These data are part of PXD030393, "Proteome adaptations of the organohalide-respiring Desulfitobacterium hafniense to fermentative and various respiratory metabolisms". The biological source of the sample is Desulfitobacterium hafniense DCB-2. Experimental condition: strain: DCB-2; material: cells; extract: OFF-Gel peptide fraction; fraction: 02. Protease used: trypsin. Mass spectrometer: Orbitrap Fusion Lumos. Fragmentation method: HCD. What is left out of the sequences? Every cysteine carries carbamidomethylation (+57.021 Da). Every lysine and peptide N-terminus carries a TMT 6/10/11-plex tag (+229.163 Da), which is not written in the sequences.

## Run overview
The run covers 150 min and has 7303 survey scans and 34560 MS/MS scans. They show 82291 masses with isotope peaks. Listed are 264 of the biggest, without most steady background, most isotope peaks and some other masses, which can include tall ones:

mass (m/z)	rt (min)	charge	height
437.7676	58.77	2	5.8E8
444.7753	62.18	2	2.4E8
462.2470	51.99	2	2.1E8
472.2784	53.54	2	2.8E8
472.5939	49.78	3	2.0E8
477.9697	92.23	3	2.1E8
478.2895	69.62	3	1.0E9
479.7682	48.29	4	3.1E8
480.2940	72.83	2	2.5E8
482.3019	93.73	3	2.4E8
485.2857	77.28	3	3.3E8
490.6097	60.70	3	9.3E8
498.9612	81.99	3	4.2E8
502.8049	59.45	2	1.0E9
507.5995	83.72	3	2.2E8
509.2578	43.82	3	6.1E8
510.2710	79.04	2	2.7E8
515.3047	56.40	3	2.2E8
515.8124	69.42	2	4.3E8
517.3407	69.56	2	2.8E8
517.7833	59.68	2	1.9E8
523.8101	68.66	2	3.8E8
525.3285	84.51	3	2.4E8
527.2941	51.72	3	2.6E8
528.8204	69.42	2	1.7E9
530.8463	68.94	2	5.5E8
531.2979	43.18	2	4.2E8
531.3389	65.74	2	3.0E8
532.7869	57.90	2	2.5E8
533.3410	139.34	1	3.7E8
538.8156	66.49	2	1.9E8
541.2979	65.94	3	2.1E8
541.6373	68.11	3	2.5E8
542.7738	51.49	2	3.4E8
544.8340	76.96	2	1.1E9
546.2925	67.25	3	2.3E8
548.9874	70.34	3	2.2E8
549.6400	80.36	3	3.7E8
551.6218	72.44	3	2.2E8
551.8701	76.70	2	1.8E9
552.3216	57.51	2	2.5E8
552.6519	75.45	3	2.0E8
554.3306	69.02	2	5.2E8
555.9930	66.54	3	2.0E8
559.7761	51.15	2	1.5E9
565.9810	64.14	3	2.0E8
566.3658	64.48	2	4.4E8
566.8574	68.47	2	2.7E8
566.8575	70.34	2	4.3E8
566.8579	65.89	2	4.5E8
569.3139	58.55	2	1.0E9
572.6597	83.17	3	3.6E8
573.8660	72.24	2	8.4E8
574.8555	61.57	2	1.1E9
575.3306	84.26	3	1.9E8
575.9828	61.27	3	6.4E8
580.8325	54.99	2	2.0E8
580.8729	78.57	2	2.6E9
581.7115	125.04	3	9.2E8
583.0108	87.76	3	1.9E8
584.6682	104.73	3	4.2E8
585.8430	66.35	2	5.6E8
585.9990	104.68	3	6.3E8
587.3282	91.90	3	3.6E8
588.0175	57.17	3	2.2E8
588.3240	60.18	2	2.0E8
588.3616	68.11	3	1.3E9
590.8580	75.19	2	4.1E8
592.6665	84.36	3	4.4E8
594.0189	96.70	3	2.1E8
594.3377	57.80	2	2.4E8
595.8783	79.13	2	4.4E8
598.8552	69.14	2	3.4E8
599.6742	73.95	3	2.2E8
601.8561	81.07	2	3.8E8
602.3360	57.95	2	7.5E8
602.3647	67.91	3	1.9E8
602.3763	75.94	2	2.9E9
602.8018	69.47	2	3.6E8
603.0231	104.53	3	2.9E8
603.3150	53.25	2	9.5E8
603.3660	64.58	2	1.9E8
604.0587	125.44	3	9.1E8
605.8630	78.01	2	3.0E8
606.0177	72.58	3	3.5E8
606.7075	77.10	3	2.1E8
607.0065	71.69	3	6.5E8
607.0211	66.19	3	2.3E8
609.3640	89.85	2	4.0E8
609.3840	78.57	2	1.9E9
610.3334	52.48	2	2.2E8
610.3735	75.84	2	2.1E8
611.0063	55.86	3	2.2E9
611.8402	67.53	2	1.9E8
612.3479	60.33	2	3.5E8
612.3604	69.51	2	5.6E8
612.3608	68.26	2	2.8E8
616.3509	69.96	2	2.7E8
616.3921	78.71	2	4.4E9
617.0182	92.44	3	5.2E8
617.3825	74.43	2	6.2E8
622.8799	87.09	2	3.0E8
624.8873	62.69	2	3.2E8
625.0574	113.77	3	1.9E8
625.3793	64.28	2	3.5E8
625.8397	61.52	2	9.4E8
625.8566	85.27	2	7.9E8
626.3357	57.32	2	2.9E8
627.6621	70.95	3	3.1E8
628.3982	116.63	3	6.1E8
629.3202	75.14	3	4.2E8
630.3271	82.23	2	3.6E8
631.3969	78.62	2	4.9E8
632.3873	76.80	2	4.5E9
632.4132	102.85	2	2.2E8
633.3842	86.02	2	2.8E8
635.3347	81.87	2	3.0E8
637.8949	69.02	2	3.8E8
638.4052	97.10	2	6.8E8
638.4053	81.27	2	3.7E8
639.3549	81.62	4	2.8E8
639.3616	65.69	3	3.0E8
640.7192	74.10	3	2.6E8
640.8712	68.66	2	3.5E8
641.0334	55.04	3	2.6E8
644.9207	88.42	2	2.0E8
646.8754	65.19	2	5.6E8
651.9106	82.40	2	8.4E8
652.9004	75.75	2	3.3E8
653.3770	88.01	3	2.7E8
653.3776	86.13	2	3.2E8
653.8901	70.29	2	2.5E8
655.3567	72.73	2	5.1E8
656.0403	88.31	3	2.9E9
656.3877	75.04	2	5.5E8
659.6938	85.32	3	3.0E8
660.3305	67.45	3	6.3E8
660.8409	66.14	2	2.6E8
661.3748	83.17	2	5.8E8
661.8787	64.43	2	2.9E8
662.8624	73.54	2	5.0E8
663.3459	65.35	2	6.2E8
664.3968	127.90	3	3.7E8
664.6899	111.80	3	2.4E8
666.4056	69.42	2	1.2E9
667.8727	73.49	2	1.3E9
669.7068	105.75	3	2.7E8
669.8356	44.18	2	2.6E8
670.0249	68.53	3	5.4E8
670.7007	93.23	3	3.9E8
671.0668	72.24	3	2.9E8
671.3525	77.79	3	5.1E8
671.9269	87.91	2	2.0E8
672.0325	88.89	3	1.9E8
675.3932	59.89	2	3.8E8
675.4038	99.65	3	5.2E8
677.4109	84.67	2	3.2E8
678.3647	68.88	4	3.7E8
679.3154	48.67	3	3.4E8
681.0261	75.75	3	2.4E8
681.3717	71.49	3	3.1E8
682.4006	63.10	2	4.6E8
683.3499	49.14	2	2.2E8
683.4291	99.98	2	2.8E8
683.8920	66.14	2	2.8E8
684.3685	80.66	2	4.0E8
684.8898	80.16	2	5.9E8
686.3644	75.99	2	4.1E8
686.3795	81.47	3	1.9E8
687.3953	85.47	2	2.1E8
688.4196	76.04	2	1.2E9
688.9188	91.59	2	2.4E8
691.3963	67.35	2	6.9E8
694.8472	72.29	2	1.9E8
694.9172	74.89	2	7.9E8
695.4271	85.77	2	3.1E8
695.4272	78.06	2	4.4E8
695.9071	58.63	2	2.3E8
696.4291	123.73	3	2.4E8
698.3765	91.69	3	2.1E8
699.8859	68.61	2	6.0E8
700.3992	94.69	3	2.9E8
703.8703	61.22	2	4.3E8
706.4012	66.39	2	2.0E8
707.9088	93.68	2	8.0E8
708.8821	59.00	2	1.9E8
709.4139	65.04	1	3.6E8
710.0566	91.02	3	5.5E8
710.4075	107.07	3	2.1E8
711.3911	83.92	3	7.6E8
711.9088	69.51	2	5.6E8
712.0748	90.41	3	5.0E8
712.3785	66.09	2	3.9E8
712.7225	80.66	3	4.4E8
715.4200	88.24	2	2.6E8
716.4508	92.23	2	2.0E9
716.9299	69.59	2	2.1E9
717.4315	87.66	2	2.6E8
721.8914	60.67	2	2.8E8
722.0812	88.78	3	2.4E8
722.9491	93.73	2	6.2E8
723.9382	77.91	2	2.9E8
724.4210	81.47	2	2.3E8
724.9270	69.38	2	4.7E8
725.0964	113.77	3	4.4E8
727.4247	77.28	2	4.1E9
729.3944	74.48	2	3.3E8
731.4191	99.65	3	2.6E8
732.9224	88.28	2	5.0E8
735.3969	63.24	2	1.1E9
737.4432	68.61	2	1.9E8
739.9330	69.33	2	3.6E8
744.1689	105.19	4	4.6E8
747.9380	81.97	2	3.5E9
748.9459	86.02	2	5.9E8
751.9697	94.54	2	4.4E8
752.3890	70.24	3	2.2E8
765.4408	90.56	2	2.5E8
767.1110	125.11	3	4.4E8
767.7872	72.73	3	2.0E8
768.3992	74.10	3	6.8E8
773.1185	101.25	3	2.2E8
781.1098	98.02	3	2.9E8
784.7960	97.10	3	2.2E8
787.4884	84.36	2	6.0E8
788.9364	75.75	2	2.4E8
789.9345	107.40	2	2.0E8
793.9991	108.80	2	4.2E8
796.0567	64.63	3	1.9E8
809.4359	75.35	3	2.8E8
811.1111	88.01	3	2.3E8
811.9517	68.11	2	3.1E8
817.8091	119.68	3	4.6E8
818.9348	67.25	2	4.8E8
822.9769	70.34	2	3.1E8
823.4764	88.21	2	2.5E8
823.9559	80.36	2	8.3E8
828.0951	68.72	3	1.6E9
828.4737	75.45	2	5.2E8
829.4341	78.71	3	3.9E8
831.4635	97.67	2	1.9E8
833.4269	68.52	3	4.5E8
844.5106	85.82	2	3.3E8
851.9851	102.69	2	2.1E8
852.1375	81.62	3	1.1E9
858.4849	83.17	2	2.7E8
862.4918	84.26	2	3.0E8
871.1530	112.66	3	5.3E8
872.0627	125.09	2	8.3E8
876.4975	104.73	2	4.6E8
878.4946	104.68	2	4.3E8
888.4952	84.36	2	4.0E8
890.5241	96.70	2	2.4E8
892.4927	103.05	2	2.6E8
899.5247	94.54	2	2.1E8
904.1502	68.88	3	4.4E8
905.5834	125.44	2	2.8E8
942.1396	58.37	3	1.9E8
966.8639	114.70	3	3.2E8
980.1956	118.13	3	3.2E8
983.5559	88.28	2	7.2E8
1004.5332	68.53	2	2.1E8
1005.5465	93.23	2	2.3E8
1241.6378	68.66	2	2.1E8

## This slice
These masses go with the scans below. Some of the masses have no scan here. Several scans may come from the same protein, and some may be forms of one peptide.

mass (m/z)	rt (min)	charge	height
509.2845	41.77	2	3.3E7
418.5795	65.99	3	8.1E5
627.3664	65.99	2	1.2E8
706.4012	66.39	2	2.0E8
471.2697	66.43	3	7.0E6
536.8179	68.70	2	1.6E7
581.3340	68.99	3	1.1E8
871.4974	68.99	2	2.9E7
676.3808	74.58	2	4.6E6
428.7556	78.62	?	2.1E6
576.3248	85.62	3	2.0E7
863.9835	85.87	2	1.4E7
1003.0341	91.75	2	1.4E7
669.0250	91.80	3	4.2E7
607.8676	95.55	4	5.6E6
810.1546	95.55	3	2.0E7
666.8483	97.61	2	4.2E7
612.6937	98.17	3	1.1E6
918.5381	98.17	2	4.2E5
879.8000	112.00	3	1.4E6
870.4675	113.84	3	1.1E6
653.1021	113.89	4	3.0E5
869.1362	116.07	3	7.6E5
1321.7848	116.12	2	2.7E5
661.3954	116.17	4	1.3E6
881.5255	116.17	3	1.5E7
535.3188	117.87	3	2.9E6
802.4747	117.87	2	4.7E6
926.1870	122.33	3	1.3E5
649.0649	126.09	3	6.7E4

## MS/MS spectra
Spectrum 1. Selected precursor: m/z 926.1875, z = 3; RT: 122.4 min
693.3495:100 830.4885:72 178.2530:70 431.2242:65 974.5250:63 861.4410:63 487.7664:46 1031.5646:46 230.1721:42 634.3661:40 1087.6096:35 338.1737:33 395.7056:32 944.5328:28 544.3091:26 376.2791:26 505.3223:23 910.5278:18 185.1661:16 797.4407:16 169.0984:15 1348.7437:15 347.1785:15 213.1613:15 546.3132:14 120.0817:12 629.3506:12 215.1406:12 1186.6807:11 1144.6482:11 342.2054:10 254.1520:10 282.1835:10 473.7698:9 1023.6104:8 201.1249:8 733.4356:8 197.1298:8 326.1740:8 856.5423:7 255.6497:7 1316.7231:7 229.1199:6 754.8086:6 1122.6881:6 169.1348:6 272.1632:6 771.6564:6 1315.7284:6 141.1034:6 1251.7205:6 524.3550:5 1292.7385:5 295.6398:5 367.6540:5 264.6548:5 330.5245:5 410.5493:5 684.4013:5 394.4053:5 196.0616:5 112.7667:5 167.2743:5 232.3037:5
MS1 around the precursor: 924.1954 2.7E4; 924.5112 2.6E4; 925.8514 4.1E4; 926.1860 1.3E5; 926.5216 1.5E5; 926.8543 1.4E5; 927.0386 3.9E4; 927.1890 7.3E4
Fragment annotation: 120.08 is immonium F; 141.10 is internal PA-CO; 169.10 is internal PA; 169.13 is internal PV-CO; 185.17 is internal LV-CO; 197.13 is internal PV; 201.12 is internal IS; 213.16 is internal LV; 229.12 is internal VE; 230.17 is whole tag; 282.18 is internal PAI; 326.17 is internal PVE; 342.21 is internal LVE; 376.28 is y1; 505.32 is y2; 546.31 is b3; 629.35 is b4-CH4SO; 634.37 is y3; 693.35 is b4; 733.44 is y4; 797.44 is b6-CH4SO; 830.49 is y5; 861.44 is b6; 910.53 is b7-CH4SO; 944.53 is y6; 974.53 is b7; 1023.61 is b8-CH4SO; 1031.56 is y7; 1087.61 is b8; 1122.69 is b9-CH4SO; 1144.65 is y8; 1186.68 is b9; 1251.72 is b10-CH4SO; 1315.73 is b10; 1316.72 is b10 13C; 1348.74 is y10
Peptide: NTTM(ox)PAILVELGFISNPVEEK 99%
Protein: N-acetylmuramoyl-L-alanine amidase (Dhaf_4484, B8FWI7)

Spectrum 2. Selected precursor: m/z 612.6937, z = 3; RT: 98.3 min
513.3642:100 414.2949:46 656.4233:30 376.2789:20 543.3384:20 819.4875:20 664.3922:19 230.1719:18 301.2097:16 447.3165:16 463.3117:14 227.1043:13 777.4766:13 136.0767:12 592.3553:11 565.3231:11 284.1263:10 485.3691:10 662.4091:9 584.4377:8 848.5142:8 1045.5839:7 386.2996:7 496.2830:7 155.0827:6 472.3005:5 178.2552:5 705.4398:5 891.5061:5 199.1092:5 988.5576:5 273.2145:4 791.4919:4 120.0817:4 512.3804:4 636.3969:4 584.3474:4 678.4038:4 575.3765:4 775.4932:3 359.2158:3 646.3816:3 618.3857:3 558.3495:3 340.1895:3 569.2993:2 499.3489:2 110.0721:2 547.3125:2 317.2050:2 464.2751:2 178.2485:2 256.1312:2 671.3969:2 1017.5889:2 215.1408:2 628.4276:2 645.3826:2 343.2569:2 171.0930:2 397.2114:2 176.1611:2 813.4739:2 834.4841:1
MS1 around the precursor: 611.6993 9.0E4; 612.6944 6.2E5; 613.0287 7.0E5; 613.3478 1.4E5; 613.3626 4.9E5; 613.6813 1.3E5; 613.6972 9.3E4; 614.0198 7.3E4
Fragment annotation: 120.08 is immonium F; 230.17 is whole tag; 284.13 is internal PGE; 317.21 is b1; 376.28 is y1; 397.21 is internal PGEL; 463.31 is y2; 464.28 is b2; 547.31 is b3-H2O; 565.32 is b3; 592.36 is y3; 636.40 is a4; 646.38 is b4-H2O; 664.39 is b4; 705.44 is y4; 777.48 is b5; 834.48 is y5; 848.51 is b6; 891.51 is y6; 988.56 is y7
Peptide: SFTVIAPGELESK 99%
Protein: DNA polymerase IV (dinB, B8G1R4)

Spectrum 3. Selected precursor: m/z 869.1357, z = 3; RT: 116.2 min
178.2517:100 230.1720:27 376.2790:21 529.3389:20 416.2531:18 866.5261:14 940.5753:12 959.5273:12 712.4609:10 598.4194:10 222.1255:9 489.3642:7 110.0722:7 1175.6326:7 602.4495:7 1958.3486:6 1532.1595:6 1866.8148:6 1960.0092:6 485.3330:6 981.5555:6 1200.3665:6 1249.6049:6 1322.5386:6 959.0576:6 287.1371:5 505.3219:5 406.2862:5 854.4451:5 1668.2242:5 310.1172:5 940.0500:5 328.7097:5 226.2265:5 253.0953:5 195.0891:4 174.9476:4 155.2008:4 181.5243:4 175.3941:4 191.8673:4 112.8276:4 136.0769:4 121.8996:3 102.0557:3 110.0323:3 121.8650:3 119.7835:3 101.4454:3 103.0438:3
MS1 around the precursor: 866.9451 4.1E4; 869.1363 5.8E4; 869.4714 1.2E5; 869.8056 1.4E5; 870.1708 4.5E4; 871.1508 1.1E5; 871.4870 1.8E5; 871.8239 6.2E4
Fragment annotation: 102.06 is immonium E; 110.07 is immonium H; 230.17 is whole tag; 287.14 is internal GTAG; 310.12 is internal GHD; 376.28 is y1; 416.25 is b1; 505.32 is y2; 529.34 is b2; 866.53 is y5; 959.53 is b6; 981.56 is y6; 1175.63 is y8
Peptide: WLPFEGLEGTAGHDFTLEK 90%
Protein: Fumarylacetoacetate (FAA) hydrolase (Dhaf_1979, B8FRA4)

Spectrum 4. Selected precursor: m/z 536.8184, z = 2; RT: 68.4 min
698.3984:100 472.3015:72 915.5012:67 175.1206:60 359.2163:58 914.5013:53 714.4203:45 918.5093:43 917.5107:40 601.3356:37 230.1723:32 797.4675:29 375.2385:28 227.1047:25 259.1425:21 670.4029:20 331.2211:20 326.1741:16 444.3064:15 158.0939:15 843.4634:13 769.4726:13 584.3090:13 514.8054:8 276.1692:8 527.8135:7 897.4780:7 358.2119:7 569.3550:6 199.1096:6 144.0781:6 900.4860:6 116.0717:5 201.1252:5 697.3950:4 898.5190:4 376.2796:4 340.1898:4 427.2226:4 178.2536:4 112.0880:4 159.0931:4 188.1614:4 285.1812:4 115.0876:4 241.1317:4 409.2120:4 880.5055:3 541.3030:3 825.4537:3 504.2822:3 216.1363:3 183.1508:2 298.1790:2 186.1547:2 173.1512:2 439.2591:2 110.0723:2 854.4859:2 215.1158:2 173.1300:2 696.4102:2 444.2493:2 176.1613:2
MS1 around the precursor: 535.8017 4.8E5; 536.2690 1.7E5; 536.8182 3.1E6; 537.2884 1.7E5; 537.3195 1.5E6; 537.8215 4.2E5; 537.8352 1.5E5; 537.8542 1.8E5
Fragment annotation: 112.09 is immonium R-NH3; 158.09 is y1-NH3; 173.13 is internal VT-CO; 175.12 is y1; 199.11 is internal PE-CO; 201.13 is internal VT; 227.10 is internal PE; 230.17 is whole tag; 259.14 is y2-NH3; 276.17 is y2; 326.17 is internal PEV; 331.22 is a1; 340.19 is internal LPE; 358.21 is y3-NH3; 359.22 is b1; 375.24 is y3; 427.22 is internal PEVT; 439.26 is internal LPEV; 444.31 is a2; 472.30 is b2; 504.28 is y4; 527.81 is precursor-H2O^2+; 569.36 is b3; 584.31 is y5-NH3; 601.34 is y5; 670.40 is a4; 696.41 is y6-H2O; 697.40 is y6-NH3; 698.40 is b4; 714.42 is y6; 769.47 is a5; 797.47 is b5; 880.51 is b6-H2O; 898.52 is b6
Peptide: ELPEVTR 99%
Protein: N-acetylmuramoyl-L-alanine amidase (Dhaf_4484, B8FWI7)

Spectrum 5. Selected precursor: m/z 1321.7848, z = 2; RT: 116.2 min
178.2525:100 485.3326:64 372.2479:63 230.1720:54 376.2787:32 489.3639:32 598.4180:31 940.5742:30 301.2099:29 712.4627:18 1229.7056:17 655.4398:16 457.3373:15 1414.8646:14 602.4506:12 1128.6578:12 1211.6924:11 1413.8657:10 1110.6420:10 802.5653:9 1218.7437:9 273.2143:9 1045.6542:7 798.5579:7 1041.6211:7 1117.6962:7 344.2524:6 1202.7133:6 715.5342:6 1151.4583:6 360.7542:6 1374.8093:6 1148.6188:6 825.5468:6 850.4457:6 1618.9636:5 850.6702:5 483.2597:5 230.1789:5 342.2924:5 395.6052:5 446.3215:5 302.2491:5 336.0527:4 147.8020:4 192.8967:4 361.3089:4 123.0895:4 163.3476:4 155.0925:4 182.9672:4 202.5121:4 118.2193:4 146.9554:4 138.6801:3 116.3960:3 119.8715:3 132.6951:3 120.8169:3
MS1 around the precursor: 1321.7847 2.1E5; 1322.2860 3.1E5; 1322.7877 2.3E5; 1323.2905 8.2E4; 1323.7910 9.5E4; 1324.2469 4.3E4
Fragment annotation: 230.17 is whole tag; 273.21 is a1; 301.21 is b1; 344.25 is a2; 372.25 is b2; 376.28 is y1; 457.34 is a3; 483.26 is internal PVTAN; 485.33 is b3; 489.36 is y2; 598.42 is b4; 602.45 is y3; 655.44 is b5; 712.46 is b6; 715.53 is y4; 802.57 is y5; 825.55 is b7; 940.57 is b8; 1041.62 is b9; 1045.65 is y7; 1110.64 is b10-H2O; 1128.66 is b10; 1211.69 is b11-H2O; 1229.71 is b11; 1413.87 is y11; 1414.86 is y11 13C
Peptide: AAILGGLDTSTPVTANESLILK 99%
Protein: Spore germination protein-like protein (Dhaf_4218, B8FTY3)

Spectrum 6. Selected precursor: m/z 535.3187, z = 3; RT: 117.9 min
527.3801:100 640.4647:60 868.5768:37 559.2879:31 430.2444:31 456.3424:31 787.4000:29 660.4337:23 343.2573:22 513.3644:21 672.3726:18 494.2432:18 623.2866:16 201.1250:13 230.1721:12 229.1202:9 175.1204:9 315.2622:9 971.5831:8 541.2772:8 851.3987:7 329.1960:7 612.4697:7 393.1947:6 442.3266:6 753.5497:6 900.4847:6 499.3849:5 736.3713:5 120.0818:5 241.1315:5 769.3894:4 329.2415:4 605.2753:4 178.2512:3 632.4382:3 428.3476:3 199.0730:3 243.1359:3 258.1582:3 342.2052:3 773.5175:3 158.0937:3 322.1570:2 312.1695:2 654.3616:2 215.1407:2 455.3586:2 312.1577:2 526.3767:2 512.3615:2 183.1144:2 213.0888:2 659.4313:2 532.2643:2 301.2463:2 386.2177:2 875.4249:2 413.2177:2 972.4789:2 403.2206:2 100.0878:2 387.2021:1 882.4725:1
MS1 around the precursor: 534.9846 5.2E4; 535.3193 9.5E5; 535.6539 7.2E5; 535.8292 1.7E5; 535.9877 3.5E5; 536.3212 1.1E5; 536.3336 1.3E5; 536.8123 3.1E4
Fragment annotation: 158.09 is y1-NH3; 175.12 is y1; 201.13 is internal LD-CO; 215.14 is internal LE-CO; 229.12 is internal LD; 230.17 is whole tag; 243.14 is internal LE; 258.16 is y2-CH4SO; 315.26 is a1; 322.16 is y2; 329.20 is y3-CH4SO; 342.21 is internal ILD; 343.26 is b1; 393.19 is y3; 428.35 is a2; 430.24 is y4-CH4SO; 456.34 is b2; 494.24 is y4; 499.38 is a3; 527.38 is b3; 559.29 is y5-CH4SO; 605.28 is y5-H2O; 612.47 is a4; 623.29 is y5; 640.46 is b4; 672.37 is y6-CH4SO; 736.37 is y6; 753.55 is b5; 787.40 is y7-CH4SO; 851.40 is y7; 868.58 is b6; 900.48 is y8-CH4SO
Peptide: IIAILDLETAM(ox)R 99%
Protein: DUF370 domain-containing protein (Dhaf_0004, B8FXW9)

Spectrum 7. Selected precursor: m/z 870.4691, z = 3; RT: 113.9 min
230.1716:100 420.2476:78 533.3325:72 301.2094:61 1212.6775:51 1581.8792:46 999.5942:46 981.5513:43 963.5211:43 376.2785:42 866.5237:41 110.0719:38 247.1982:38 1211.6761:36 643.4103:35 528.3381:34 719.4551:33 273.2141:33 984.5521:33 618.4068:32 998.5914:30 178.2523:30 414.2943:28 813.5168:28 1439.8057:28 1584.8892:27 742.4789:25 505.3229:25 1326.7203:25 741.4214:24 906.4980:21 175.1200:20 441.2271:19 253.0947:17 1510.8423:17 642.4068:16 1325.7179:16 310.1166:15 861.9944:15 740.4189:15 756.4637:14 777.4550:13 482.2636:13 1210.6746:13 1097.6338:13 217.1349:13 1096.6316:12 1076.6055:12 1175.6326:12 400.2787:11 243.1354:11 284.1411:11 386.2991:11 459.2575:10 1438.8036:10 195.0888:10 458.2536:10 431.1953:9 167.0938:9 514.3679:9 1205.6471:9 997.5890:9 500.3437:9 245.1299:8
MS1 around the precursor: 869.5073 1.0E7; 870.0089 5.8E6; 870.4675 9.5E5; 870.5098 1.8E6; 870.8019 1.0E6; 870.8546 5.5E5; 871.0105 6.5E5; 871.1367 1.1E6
Compared with scan 3, this peptide measures about 4.00 Da heavier. The peaks in common include that scan's y1, y2, y5, y6 and y8. Shifted by that mass: that scan's b1 to 420.25, b2 to 533.33, b6 to 963.52.
Fragment annotation: 110.07 is immonium H; 230.17 is whole tag; 310.12 is internal GHD; 376.28 is y1; 420.25 is b1; 431.20 is internal PFEG; 505.32 is y2; 533.33 is b2; 618.41 is y3; 719.46 is y4; 777.46 is b4; 866.52 is y5; 906.50 is b5; 963.52 is b6; 981.55 is y6; 1076.61 is b7; 1175.63 is y8; 1205.65 is b8
Peptide: W(kyn)LPFEGLEGTAGHDFTLEK 90%
Protein: Fumarylacetoacetate (FAA) hydrolase (Dhaf_1979, B8FRA4)

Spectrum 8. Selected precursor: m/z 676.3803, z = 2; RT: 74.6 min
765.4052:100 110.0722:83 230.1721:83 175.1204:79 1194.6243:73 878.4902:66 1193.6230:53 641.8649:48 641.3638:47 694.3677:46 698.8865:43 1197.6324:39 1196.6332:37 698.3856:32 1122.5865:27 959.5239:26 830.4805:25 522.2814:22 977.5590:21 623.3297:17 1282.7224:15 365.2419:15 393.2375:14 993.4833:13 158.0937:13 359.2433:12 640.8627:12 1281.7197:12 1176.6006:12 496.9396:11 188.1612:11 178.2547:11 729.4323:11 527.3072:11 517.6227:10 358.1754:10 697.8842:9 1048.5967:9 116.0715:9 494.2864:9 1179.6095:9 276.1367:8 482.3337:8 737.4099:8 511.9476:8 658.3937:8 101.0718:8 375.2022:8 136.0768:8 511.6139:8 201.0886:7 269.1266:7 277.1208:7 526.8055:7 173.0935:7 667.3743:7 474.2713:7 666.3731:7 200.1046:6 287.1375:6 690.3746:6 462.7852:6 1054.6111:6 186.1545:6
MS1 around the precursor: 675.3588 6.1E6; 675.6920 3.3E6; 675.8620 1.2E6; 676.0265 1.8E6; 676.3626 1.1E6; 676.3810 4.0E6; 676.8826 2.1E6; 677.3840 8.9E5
Fragment annotation: 136.08 is immonium Y; 158.09 is y1-NH3; 173.09 is internal TA; 175.12 is y1; 201.09 is internal AE; 230.17 is whole tag; 287.14 is y2-NH3; 358.18 is y3-NH3; 365.24 is a1; 375.20 is y3; 393.24 is b1; 474.27 is y4; 494.29 is a2; 522.28 is b2; 623.33 is b3; 641.36 is y6-NH3; 658.39 is y6; 666.37 is a4; 667.37 is precursor-H2O^2+; 694.37 is b4; 729.43 is y7; 737.41 is a5; 765.41 is b5; 830.48 is y8; 878.49 is b6; 959.52 is y9; 977.56 is b7; 1048.60 is b8
Peptide: YETAALVAER 99%
Protein: N-acetylmuramoyl-L-alanine amidase (Dhaf_4484, B8FWI7)

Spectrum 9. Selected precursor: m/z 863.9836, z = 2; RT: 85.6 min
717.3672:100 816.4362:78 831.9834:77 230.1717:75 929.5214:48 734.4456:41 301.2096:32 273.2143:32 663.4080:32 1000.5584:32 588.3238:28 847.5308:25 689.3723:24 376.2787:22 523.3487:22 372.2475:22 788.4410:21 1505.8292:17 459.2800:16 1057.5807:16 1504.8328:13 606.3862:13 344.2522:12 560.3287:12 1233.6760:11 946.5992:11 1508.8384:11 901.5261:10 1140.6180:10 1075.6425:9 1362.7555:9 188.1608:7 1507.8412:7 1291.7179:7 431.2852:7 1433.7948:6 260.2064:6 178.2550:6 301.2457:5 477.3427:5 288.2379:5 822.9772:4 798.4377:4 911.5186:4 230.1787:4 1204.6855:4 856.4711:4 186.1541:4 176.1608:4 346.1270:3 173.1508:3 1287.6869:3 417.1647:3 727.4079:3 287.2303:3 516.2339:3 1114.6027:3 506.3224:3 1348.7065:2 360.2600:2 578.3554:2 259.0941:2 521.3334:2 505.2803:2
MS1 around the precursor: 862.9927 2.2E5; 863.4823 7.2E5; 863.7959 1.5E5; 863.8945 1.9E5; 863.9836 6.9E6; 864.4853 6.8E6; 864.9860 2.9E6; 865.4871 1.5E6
Fragment annotation: 230.17 is whole tag; 259.09 is internal EE; 273.21 is a1; 301.21 is b1; 344.25 is a2; 346.13 is internal SEE; 372.25 is b2; 376.28 is y1; 417.16 is internal ASEE; 431.29 is a3; 459.28 is b3; 506.32 is y2-NH3; 523.35 is y2; 560.33 is a4; 588.32 is b4; 606.39 is y3-CH4SO; 663.41 is y4-CH4SO; 689.37 is a5; 717.37 is b5; 727.41 is y4; 734.45 is y5-CH4SO; 788.44 is a6; 798.44 is y5; 816.44 is b6; 831.98 is precursor-CH4SO^2+; 847.53 is y6-CH4SO; 901.53 is a7; 929.52 is b7; 946.60 is y7-CH4SO; 1000.56 is b8; 1057.58 is b9; 1075.64 is y8-CH4SO; 1140.62 is b10-CH4SO; 1204.69 is y9-CH4SO; 1287.69 is b11-CH4SO; 1291.72 is y10-CH4SO; 1362.76 is y11-CH4SO
Peptide: AASEEVIAGM(ox)FK 99%
Protein: Spore germination protein-like protein (Dhaf_4218, B8FTY3)

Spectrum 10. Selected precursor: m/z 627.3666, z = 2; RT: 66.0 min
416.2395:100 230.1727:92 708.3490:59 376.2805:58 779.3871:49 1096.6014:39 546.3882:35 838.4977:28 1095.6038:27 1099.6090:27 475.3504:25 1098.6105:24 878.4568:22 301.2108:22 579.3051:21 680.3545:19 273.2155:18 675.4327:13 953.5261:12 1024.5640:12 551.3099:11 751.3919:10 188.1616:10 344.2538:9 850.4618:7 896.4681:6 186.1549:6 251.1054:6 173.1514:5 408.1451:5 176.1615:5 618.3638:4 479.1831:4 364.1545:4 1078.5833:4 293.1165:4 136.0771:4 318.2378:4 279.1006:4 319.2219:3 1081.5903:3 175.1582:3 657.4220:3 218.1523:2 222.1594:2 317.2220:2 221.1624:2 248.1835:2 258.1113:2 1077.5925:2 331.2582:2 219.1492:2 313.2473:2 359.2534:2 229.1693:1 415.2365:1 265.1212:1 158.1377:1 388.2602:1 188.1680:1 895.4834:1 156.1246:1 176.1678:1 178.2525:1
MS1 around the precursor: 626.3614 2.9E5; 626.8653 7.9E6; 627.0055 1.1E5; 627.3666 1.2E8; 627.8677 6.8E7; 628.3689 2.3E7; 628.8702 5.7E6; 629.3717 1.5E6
Fragment annotation: 136.08 is immonium Y; 230.17 is whole tag; 251.11 is internal DY-CO; 265.12 is internal YE-CO; 273.22 is a1; 279.10 is internal DY; 293.12 is internal YE; 301.21 is b1; 359.25 is y1-NH3; 364.15 is internal YEA; 376.28 is y1; 408.15 is internal DYE; 416.24 is b2; 475.35 is y2; 479.18 is internal DYEA; 546.39 is y3; 551.31 is a3; 579.31 is b3; 618.36 is precursor-H2O^2+; 657.42 is y4-H2O; 675.43 is y4; 680.35 is a4; 708.35 is b4; 751.39 is a5; 779.39 is b5; 838.50 is y5; 850.46 is a6; 878.46 is b6; 953.53 is y6
Peptide: ADYEAVK 99%
Protein: peptidylprolyl isomerase (Dhaf_0132, B8FZB8)

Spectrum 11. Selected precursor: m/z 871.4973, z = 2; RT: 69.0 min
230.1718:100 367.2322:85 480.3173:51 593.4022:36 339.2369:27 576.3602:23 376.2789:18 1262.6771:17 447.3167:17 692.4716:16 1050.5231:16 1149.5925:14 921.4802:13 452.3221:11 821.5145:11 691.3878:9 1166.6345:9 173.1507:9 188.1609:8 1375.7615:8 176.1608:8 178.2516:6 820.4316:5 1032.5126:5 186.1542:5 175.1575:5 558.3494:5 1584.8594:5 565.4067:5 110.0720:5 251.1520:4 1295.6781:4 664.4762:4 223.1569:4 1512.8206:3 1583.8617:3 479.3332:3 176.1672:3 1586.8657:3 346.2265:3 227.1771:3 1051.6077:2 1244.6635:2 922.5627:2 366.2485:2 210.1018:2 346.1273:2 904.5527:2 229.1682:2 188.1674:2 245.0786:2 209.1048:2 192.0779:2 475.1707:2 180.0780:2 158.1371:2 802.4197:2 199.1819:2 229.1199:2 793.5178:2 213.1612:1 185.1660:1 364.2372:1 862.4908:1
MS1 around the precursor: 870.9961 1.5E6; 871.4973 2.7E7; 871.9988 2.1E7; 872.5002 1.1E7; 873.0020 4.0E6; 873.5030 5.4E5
Fragment annotation: 110.07 is immonium H; 185.17 is internal LV-CO; 199.18 is internal IL-CO; 213.16 is internal LV; 227.18 is internal IL; 229.12 is internal VE; 230.17 is whole tag; 245.08 is internal ED; 339.24 is a1; 346.13 is internal TED; 367.23 is b1; 376.28 is y1; 447.32 is y2; 452.32 is a2; 475.17 is internal ETED; 480.32 is b2; 558.35 is y3-H2O; 565.41 is a3; 576.36 is y3; 593.40 is b3; 664.48 is a4; 691.39 is y4; 692.47 is b4; 793.52 is a5; 802.42 is y5-H2O; 820.43 is y5; 821.51 is b5; 862.49 is precursor-H2O^2+; 904.55 is b6-H2O; 921.48 is y6; 922.56 is b6; 1032.51 is y7-H2O; 1050.52 is y7; 1051.61 is b7; 1149.59 is y8; 1166.63 is b8; 1244.66 is y9-H2O; 1262.68 is y9; 1295.68 is b9; 1375.76 is y10
Peptide: HILVETEDEAK 99%
Protein: peptidylprolyl isomerase (Dhaf_0132, B8FZB8)

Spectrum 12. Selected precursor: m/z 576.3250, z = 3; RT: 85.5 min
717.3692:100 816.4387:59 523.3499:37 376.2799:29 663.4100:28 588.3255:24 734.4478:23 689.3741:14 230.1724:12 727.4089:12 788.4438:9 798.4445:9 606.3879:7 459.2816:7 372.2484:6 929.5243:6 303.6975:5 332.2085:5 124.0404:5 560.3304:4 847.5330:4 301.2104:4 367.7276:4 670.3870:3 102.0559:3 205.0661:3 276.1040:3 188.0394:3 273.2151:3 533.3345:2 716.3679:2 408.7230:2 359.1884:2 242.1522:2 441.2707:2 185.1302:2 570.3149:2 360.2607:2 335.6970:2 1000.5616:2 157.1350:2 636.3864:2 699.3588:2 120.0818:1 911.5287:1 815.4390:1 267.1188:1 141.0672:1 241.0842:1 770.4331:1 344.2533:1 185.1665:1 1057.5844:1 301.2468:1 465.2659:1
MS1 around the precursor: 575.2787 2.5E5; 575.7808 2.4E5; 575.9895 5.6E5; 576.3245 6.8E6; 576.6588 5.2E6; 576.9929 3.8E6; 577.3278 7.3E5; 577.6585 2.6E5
The same neutral mass as scan 9, at another charge and at about the same time. The peaks in common include that scan's b6, b7, b8, b9, y1, y2, y4 and y5.
Fragment annotation: 102.06 is immonium E; 120.08 is immonium F; 157.14 is internal IA-CO; 185.13 is internal IA; 205.07 is internal GM(ox); 230.17 is whole tag; 242.15 is internal IAG; 273.22 is a1; 276.10 is internal AGM(ox); 301.21 is b1; 303.70 is y3-CH4SO^2+; 335.70 is y3^2+; 344.25 is a2; 372.25 is b2; 376.28 is y1; 441.27 is b3-H2O; 459.28 is b3; 523.35 is y2; 560.33 is a4; 588.33 is b4; 606.39 is y3-CH4SO; 663.41 is y4-CH4SO; 670.39 is y3; 689.37 is a5; 699.36 is b5-H2O; 717.37 is b5; 727.41 is y4; 734.45 is y5-CH4SO; 788.44 is a6; 798.44 is y5; 816.44 is b6; 847.53 is y6-CH4SO; 911.53 is y6; 929.52 is b7; 1000.56 is b8; 1057.58 is b9
Peptide: AASEEVIAGM(ox)FK 99%
Protein: Spore germination protein-like protein (Dhaf_4218, B8FTY3)

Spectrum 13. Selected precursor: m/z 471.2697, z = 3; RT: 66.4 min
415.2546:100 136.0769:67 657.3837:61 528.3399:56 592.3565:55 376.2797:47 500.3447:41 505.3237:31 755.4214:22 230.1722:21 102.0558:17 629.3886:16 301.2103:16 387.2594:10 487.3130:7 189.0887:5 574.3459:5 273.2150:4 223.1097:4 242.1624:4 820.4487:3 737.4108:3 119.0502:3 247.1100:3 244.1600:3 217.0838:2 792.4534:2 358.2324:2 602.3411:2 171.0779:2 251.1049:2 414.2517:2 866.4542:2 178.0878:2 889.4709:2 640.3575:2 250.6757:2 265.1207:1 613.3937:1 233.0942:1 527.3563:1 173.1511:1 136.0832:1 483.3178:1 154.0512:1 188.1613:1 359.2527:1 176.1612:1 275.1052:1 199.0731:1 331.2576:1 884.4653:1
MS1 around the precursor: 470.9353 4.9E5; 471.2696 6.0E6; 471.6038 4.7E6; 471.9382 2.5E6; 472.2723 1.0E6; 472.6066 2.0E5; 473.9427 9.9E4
Fragment annotation: 102.06 is immonium E; 136.08 is immonium Y; 189.09 is internal SE-CO; 199.07 is internal SE-H2O; 217.08 is internal SE; 223.11 is internal YS-CO; 230.17 is whole tag; 233.09 is internal YS-H2O; 244.16 is y2-H2O^2+; 251.10 is internal YS; 273.22 is a1; 301.21 is b1; 359.25 is y1-NH3; 376.28 is y1; 387.26 is a2; 415.25 is b2; 487.31 is y2-H2O; 500.34 is a3; 505.32 is y2; 528.34 is b3; 574.35 is y3-H2O; 592.36 is y3; 629.39 is a4; 640.36 is b4-NH3; 657.38 is b4; 737.41 is y4-H2O; 755.42 is y4; 792.45 is a5; 820.45 is b5; 866.45 is y5-H2O; 884.47 is y5; 889.47 is b6-H2O
Peptide: ANIEYSEK 99%
Protein: peptidylprolyl isomerase (Dhaf_0132, B8FZB8)

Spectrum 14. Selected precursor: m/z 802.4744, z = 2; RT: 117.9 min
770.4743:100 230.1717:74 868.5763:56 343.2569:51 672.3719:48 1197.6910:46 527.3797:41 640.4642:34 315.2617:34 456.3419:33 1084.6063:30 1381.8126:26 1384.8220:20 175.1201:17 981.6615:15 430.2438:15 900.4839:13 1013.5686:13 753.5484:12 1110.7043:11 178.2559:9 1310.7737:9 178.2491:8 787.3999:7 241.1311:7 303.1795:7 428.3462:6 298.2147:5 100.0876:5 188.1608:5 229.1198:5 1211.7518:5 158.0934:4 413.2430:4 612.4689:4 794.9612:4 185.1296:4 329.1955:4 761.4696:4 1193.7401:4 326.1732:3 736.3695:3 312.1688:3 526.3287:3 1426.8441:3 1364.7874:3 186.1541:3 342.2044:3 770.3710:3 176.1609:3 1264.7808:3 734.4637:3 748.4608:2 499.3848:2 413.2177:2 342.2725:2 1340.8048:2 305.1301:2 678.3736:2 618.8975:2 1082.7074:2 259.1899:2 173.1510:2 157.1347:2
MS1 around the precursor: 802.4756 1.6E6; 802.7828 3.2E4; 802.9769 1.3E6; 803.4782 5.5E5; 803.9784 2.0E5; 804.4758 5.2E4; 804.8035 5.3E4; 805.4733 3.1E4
The same neutral mass as scan 6, in a different charge state and at about the same time. The peaks in common include scan 6's b1, b2, b3, b4, b5, b6, y1 and y6.
Fragment annotation: 158.09 is y1-NH3; 175.12 is y1; 230.17 is whole tag; 298.21 is internal IAI; 305.13 is y2-NH3; 315.26 is a1; 329.20 is y3-CH4SO; 342.20 is internal ILD; 343.26 is b1; 413.24 is internal AILD; 428.35 is a2; 430.24 is y4-CH4SO; 456.34 is b2; 499.38 is a3; 527.38 is b3; 612.47 is a4; 640.46 is b4; 672.37 is y6-CH4SO; 736.37 is y6; 753.55 is b5; 770.47 is precursor-CH4SO^2+; 787.40 is y7-CH4SO; 868.58 is b6; 900.48 is y8-CH4SO; 981.66 is b7; 1013.57 is y9-CH4SO; 1082.71 is a8; 1084.61 is y10-CH4SO; 1110.70 is b8; 1193.74 is b9-H2O; 1197.69 is y11-CH4SO; 1211.75 is b9; 1264.78 is b10-H2O
Peptide: IIAILDLETAM(ox)R 99%
Protein: DUF370 domain-containing protein (Dhaf_0004, B8FXW9)

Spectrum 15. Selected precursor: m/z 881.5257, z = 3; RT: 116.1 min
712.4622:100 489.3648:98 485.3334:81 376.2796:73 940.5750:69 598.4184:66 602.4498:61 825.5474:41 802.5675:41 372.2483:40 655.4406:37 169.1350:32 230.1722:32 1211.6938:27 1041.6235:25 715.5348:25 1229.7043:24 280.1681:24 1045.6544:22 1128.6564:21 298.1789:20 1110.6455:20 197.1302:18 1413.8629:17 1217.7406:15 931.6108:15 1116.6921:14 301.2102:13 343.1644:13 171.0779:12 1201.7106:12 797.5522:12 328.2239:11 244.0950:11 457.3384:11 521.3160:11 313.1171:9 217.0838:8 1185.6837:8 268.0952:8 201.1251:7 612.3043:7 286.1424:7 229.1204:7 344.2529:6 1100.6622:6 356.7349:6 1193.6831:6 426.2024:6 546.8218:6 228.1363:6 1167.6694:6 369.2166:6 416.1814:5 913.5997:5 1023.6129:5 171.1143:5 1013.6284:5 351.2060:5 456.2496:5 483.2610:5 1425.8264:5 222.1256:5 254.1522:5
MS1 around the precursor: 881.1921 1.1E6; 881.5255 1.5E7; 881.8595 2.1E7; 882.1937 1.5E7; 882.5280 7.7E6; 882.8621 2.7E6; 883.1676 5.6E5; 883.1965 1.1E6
The same neutral mass as scan 5, in a different charge state and at about the same time. Shared peaks include scan 5's b11, y1, y2, y3, y4, y5, y7 and y11.
Fragment annotation: 169.14 is internal PV-CO; 171.11 is internal LG; 197.13 is internal PV; 201.13 is internal VT; 217.08 is internal DT; 228.14 is internal LGG; 229.12 is internal LD; 230.17 is whole tag; 244.10 is internal NE; 280.17 is internal TPV-H2O; 286.14 is internal GLD; 298.18 is internal TPV; 301.21 is b1; 343.16 is internal GGLD; 344.25 is a2; 369.22 is internal PVTA; 372.25 is b2; 376.28 is y1; 416.18 is internal TANE; 457.34 is a3; 483.26 is internal PVTAN; 485.33 is b3; 489.36 is y2; 598.42 is b4; 602.45 is y3; 612.30 is internal PVTANE; 655.44 is b5; 712.46 is b6; 715.53 is y4; 797.55 is a7; 802.57 is y5; 825.55 is b7; 913.60 is y6-H2O; 931.61 is y6; 940.58 is b8; 1013.63 is a9; 1023.61 is b9-H2O; 1041.62 is b9; 1045.65 is y7; 1100.66 is a10; 1110.65 is b10-H2O; 1116.69 is y8; 1128.66 is b10; 1201.71 is a11; 1211.69 is b11-H2O; 1217.74 is y9; 1229.70 is b11; 1413.86 is y11; 1425.83 is b13
Peptide: AAILGGLDTSTPVTANESLILK 99%
Protein: Spore germination protein-like protein (Dhaf_4218, B8FTY3)

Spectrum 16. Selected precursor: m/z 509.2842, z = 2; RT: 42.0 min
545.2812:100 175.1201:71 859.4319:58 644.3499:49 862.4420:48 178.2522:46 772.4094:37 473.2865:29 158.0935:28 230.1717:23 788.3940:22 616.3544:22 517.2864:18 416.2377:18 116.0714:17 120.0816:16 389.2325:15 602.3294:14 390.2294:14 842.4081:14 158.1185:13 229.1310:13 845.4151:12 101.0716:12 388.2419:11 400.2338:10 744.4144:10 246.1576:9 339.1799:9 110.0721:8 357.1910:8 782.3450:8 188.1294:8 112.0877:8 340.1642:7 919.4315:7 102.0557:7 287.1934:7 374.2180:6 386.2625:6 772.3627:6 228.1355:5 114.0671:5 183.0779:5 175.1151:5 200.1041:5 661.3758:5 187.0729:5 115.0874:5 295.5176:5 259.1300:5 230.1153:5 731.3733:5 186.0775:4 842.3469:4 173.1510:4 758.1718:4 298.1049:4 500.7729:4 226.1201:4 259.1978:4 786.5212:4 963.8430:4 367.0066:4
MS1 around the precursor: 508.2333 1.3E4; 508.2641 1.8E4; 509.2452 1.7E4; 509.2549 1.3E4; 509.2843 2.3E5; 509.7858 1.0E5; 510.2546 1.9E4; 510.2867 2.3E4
Fragment annotation: 101.07 is immonium Q; 102.06 is immonium E; 112.09 is immonium R-NH3; 158.09 is y1-NH3; 175.12 is y1; 200.10 is internal QA; 228.14 is internal VQ; 229.13 is y2-NH3; 230.17 is whole tag; 246.16 is y2; 259.20 is a1; 287.19 is b1; 357.19 is y3-NH3; 374.22 is y3; 388.24 is a2; 416.24 is b2; 473.29 is y4; 500.77 is precursor-NH3^2+; 517.29 is a3; 545.28 is b3; 602.33 is y5; 616.35 is a4; 644.35 is b4; 731.37 is y6; 744.41 is a5; 772.41 is b5
Peptide: GEEVQAR 99%
Protein: peptidylprolyl isomerase (Dhaf_0132, B8FZB8)

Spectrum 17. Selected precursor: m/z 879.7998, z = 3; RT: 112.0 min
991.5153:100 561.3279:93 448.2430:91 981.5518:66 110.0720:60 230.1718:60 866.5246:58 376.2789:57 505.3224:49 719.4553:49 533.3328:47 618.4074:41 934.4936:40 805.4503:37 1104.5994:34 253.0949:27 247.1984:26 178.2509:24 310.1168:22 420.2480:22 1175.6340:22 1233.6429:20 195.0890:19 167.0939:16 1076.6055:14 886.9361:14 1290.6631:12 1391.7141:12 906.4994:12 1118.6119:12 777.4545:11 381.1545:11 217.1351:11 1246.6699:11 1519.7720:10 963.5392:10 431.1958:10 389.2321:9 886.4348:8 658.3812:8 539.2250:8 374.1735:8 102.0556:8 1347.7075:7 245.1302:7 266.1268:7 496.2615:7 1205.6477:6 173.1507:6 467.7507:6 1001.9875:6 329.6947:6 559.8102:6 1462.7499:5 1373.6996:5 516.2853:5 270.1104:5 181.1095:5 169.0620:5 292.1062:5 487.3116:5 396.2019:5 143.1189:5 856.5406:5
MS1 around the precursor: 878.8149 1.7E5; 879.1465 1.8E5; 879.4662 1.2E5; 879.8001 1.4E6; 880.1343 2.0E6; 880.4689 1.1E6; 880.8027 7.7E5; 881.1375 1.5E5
Against scan 3, the neutral mass is about 31.99 Da heavier. Recurring here: scan 3's y1, y2, y5, y6 and y8. Moved by the same mass: scan 3's b1 to 448.24, b2 to 561.33, b6 to 991.52.
Fragment annotation: 102.06 is immonium E; 110.07 is immonium H; 167.09 is internal GH-CO; 195.09 is internal GH; 217.14 is internal PF-CO; 230.17 is whole tag; 245.13 is internal PF; 253.09 is internal HD; 266.13 is internal AGH; 310.12 is internal GHD; 374.17 is internal PFE; 376.28 is y1; 381.15 is internal AGHD; 420.25 is a1; 431.20 is internal PFEG; 448.24 is b1; 487.31 is y2-H2O; 505.32 is y2; 533.33 is a2; 559.81 is y7^2+; 561.33 is b2; 618.41 is y3; 658.38 is b3; 719.46 is y4; 777.45 is a4; 805.45 is b4; 866.52 is y5; 886.43 is b14^2+; 886.94 is b14^2+ 13C; 906.50 is a5; 934.49 is b5; 963.54 is y6-H2O; 981.55 is y6; 991.52 is b6; 1076.61 is a7; 1104.60 is b7; 1118.61 is y7; 1175.63 is y8; 1205.65 is a8; 1233.64 is b8; 1246.67 is y9; 1290.66 is b9; 1373.70 is b10-H2O; 1391.71 is b10; 1462.75 is b11; 1519.77 is b12
Peptide: W(diox)LPFEGLEGTAGHDFTLEK 90%
Protein: Fumarylacetoacetate (FAA) hydrolase (Dhaf_1979, B8FRA4)

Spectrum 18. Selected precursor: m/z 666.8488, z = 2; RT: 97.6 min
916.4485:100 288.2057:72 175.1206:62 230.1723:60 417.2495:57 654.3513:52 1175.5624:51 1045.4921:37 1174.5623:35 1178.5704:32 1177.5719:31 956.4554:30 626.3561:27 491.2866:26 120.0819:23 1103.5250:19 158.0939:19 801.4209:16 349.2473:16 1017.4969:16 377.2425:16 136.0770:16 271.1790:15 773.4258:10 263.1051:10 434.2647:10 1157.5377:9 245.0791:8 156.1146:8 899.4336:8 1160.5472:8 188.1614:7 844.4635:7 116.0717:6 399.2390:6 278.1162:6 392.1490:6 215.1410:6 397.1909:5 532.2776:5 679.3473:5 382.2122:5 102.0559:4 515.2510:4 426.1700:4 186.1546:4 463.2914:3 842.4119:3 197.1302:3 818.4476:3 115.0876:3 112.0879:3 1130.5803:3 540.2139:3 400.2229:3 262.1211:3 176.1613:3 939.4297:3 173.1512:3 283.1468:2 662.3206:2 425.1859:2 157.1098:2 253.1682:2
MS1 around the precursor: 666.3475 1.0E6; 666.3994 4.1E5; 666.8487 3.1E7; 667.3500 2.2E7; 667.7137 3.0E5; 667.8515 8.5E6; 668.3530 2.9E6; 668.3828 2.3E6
Fragment annotation: 102.06 is immonium E; 112.09 is immonium R-NH3; 120.08 is immonium F; 136.08 is immonium Y; 157.11 is y1-H2O; 158.09 is y1-NH3; 175.12 is y1; 230.17 is whole tag; 245.08 is internal DE; 263.11 is internal FD; 271.18 is y2-NH3; 278.12 is internal GGY; 288.21 is y2; 349.25 is a1; 377.24 is b1; 392.15 is internal FDE; 399.24 is y3-H2O; 400.22 is y3-NH3; 417.25 is y3; 425.19 is internal GGYF; 426.17 is internal YFD; 434.26 is b2; 463.29 is a3; 491.29 is b3; 515.25 is y4-NH3; 532.28 is y4; 626.36 is a4; 654.35 is b4; 662.32 is y5-NH3; 679.35 is y5; 773.43 is a5; 801.42 is b5; 842.41 is y6; 899.43 is y7; 916.45 is b6; 939.43 is y8-NH3; 956.46 is y8; 1017.50 is a7; 1045.49 is b7
Peptide: FGGYFDELR 99%
Protein: peptidylprolyl isomerase (Dhaf_0132, B8FZB8)

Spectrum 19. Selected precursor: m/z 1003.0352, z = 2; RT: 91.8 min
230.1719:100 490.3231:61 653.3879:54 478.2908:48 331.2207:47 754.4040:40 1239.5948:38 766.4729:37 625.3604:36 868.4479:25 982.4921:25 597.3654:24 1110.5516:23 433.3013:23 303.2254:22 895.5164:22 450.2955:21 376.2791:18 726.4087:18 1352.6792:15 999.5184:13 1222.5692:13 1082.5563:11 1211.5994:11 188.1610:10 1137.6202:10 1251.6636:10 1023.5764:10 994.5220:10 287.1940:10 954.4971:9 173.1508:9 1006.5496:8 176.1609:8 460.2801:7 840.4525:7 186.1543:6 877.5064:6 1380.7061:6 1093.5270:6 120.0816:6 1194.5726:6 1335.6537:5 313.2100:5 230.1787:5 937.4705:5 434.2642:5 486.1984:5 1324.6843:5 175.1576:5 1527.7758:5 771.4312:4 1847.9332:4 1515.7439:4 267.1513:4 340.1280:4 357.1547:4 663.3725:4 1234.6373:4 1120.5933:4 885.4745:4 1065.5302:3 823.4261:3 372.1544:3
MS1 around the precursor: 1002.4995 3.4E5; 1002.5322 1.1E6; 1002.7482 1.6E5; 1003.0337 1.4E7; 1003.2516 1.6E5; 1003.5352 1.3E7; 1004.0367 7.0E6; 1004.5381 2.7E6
Fragment annotation: 120.08 is immonium F; 230.17 is whole tag; 303.23 is a1; 331.22 is b1; 357.15 is internal NNQ; 372.15 is internal NQE; 376.28 is y1; 433.30 is y2; 450.30 is a2; 460.28 is b2-H2O; 478.29 is b2; 486.20 is internal ENNQ; 490.32 is y3; 597.37 is a3; 625.36 is b3; 653.39 is y4; 726.41 is a4; 754.40 is b4; 766.47 is y5; 840.45 is a5; 868.45 is b5; 877.51 is y6-H2O; 895.52 is y6; 954.50 is a6; 982.49 is b6; 994.52 is precursor-NH3^2+; 1006.55 is y7-NH3; 1023.58 is y7; 1082.56 is a7; 1093.53 is b7-NH3; 1110.55 is b7; 1120.59 is y8-NH3; 1137.62 is y8; 1211.60 is a8; 1222.57 is b8-NH3; 1234.64 is y9-NH3; 1239.59 is b8; 1251.66 is y9; 1324.68 is a9; 1335.65 is b9-NH3; 1352.68 is b9; 1380.71 is y10; 1515.74 is b10; 1527.78 is y11
Peptide: TFFENNQELYGGK 99%
Protein: peptidylprolyl isomerase (Dhaf_0132, B8FZB8)

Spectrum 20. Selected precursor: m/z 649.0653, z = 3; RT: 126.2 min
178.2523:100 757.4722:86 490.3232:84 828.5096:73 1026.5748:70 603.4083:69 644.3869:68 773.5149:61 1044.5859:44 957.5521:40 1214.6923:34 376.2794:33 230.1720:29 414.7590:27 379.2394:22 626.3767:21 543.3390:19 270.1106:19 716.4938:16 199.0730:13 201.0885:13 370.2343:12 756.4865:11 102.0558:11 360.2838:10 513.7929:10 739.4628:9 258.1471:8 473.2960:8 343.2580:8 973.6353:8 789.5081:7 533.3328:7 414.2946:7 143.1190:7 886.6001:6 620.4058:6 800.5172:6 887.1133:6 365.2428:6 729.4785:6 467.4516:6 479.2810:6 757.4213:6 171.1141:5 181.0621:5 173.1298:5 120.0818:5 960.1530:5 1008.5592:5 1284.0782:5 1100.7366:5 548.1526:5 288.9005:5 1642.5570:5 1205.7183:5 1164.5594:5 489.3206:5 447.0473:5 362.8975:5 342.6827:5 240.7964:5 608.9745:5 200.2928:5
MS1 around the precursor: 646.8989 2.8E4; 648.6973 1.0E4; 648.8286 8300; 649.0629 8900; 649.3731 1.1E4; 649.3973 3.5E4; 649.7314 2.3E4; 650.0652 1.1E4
Fragment annotation: no assignments
Peptide: unidentified

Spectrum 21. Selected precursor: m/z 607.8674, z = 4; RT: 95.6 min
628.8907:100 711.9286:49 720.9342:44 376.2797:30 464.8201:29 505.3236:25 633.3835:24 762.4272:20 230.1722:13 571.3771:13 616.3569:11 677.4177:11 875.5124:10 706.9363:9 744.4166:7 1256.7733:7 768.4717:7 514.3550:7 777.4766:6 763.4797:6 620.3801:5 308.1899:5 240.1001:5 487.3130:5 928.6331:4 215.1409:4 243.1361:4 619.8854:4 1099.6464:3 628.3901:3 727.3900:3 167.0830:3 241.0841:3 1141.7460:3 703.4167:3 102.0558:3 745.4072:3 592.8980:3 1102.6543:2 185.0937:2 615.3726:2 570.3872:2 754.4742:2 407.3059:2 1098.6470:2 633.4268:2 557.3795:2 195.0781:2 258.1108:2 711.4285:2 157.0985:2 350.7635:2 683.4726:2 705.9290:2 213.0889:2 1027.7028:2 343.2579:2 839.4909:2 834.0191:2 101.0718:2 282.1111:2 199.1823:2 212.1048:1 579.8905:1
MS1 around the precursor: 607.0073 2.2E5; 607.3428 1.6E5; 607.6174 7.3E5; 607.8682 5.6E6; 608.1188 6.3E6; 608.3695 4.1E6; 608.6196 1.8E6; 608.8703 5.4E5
Fragment annotation: 101.07 is immonium Q; 102.06 is immonium E; 157.10 is internal PS-CO; 167.08 is internal PS-H2O; 185.09 is internal PS; 213.09 is internal DP; 215.14 is internal LE-CO; 230.17 is whole tag; 240.10 is internal EQ-H2O; 243.14 is internal LE; 258.11 is internal EQ; 308.19 is y3-H2O^2+; 343.26 is b1; 350.76 is b2^2+; 376.28 is y1; 407.31 is b3^2+; 464.82 is b4^2+; 487.31 is y2-H2O; 505.32 is y2; 514.36 is b5^2+; 571.38 is b6^2+; 615.37 is y3-H2O; 616.36 is y3-NH3; 619.89 is b7-H2O^2+; 620.38 is b7-NH3^2+; 628.89 is b7^2+; 633.38 is y3; 677.42 is b8^2+; 711.93 is b9-H2O^2+; 720.93 is b9^2+; 744.42 is y4-H2O; 745.41 is y4-NH3; 762.43 is y4; 768.47 is b10-H2O^2+; 777.48 is b10^2+; 834.02 is b11^2+; 875.51 is y5; 928.63 is b4; 1027.70 is b5; 1141.75 is b6; 1256.77 is b7
Peptide: LKLDVNDPSILEQEK 99%
Protein: peptidylprolyl isomerase (Dhaf_0132, B8FZB8)

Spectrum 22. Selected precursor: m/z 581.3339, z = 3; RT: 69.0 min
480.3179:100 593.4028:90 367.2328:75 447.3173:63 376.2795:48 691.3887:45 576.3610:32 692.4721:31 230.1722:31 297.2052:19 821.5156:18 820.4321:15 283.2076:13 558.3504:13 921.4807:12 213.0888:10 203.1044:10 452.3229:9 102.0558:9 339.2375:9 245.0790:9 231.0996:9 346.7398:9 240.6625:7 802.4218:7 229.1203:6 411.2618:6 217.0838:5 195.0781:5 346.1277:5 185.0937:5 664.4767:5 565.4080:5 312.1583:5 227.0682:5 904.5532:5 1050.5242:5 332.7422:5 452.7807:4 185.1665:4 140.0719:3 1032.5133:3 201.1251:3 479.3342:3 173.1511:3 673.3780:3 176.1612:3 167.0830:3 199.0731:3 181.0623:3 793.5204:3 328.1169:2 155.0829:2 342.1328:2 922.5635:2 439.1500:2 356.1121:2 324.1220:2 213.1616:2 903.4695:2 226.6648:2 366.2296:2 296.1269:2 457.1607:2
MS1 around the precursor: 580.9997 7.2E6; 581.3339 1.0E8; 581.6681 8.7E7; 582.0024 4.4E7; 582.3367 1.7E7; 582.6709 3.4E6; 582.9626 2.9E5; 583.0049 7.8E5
Same neutral mass as scan 11, at another charge and at about the same time. Recurring here: that scan's b6, y1, y2, y3, y4, y5, y6 and y7.
Fragment annotation: 102.06 is immonium E; 185.17 is internal LV-CO; 201.13 is internal VE-CO; 203.10 is internal ET-CO; 213.09 is internal ET-H2O; 213.16 is internal LV; 217.08 is internal ED-CO; 227.07 is internal ED-H2O; 229.12 is internal VE; 230.17 is whole tag; 231.10 is internal ET; 240.66 is b2^2+; 245.08 is internal ED; 297.21 is b3^2+; 328.12 is internal TED-H2O; 339.24 is a1; 346.13 is internal TED; 346.74 is b4^2+; 367.23 is b1; 376.28 is y1; 411.26 is b5^2+; 447.32 is y2; 452.32 is a2; 452.78 is b6-H2O^2+; 480.32 is b2; 558.35 is y3-H2O; 565.41 is a3; 576.36 is y3; 593.40 is b3; 664.48 is a4; 673.38 is y4-H2O; 691.39 is y4; 692.47 is b4; 793.52 is a5; 802.42 is y5-H2O; 820.43 is y5; 821.52 is b5; 903.47 is y6-H2O; 904.55 is b6-H2O; 921.48 is y6; 922.56 is b6; 1032.51 is y7-H2O; 1050.52 is y7
Peptide: HILVETEDEAK 99%
Protein: peptidylprolyl isomerase (Dhaf_0132, B8FZB8)

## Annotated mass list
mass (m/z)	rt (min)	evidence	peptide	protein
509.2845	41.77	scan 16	GEEVQAR	peptidylprolyl isomerase (B8FZB8)
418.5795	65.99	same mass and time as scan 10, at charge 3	ADYEAVK	peptidylprolyl isomerase (B8FZB8)
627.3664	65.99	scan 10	ADYEAVK	peptidylprolyl isomerase (B8FZB8)
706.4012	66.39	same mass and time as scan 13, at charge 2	ANIEYSEK	peptidylprolyl isomerase (B8FZB8)
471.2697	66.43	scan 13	ANIEYSEK	peptidylprolyl isomerase (B8FZB8)
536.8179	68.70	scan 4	ELPEVTR	N-acetylmuramoyl-L-alanine amidase (B8FWI7)
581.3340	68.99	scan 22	HILVETEDEAK	peptidylprolyl isomerase (B8FZB8)
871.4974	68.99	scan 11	HILVETEDEAK	peptidylprolyl isomerase (B8FZB8)
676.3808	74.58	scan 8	YETAALVAER	N-acetylmuramoyl-L-alanine amidase (B8FWI7)
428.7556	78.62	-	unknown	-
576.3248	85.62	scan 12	AASEEVIAGM(ox)FK	Spore germination protein-like protein (B8FTY3)
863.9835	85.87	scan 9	AASEEVIAGM(ox)FK	Spore germination protein-like protein (B8FTY3)
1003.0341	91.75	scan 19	TFFENNQELYGGK	peptidylprolyl isomerase (B8FZB8)
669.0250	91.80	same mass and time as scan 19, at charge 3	TFFENNQELYGGK	peptidylprolyl isomerase (B8FZB8)
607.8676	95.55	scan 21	LKLDVNDPSILEQEK	peptidylprolyl isomerase (B8FZB8)
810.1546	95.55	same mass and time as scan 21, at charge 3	LKLDVNDPSILEQEK	peptidylprolyl isomerase (B8FZB8)
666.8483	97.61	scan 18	FGGYFDELR	peptidylprolyl isomerase (B8FZB8)
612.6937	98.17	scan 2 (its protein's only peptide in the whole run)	SFTVIAPGELESK	dinB (rests on one peptide)
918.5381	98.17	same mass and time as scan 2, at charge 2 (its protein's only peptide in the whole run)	SFTVIAPGELESK	dinB (rests on one peptide)
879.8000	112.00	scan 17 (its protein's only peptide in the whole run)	W(diox)LPFEGLEGTAGHDFTLEK	Fumarylacetoacetate (FAA) hydrolase (B8FRA4) (rests on one peptide)
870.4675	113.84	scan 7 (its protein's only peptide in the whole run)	W(kyn)LPFEGLEGTAGHDFTLEK	Fumarylacetoacetate (FAA) hydrolase (B8FRA4) (rests on one peptide)
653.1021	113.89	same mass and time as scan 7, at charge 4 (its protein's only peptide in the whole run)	W(kyn)LPFEGLEGTAGHDFTLEK	Fumarylacetoacetate (FAA) hydrolase (B8FRA4) (rests on one peptide)
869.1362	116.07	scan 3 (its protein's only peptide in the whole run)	WLPFEGLEGTAGHDFTLEK	Fumarylacetoacetate (FAA) hydrolase (B8FRA4) (rests on one peptide)
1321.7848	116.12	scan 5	AAILGGLDTSTPVTANESLILK	Spore germination protein-like protein (B8FTY3)
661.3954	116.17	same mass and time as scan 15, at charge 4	AAILGGLDTSTPVTANESLILK	Spore germination protein-like protein (B8FTY3)
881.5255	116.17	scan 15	AAILGGLDTSTPVTANESLILK	Spore germination protein-like protein (B8FTY3)
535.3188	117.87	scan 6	IIAILDLETAM(ox)R	DUF370 domain-containing protein (B8FXW9)
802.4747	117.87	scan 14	IIAILDLETAM(ox)R	DUF370 domain-containing protein (B8FXW9)
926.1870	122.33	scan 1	NTTM(ox)PAILVELGFISNPVEEK	N-acetylmuramoyl-L-alanine amidase (B8FWI7)
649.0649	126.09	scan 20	unknown	-

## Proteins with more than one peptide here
- Scans 1, 4 and 8: 3 peptides of N-acetylmuramoyl-L-alanine amidase (Dhaf_4484, B8FWI7). These scans cover residues 143-152, 191-197 and 498-518 of its 543 residues.
- Scans 5, 9, 12 and 15: 2 peptides of Spore germination protein-like protein (Dhaf_4218, B8FTY3). These scans cover residues 85-96 and 174-195 of its 195 residues.
- Scans 10, 11, 13, 16, 18, 19, 21 and 22: 7 peptides of peptidylprolyl isomerase (Dhaf_0132, B8FZB8). These scans cover residues 94-108, 157-187, 268-274, 290-298 and 303-310 of its 315 residues.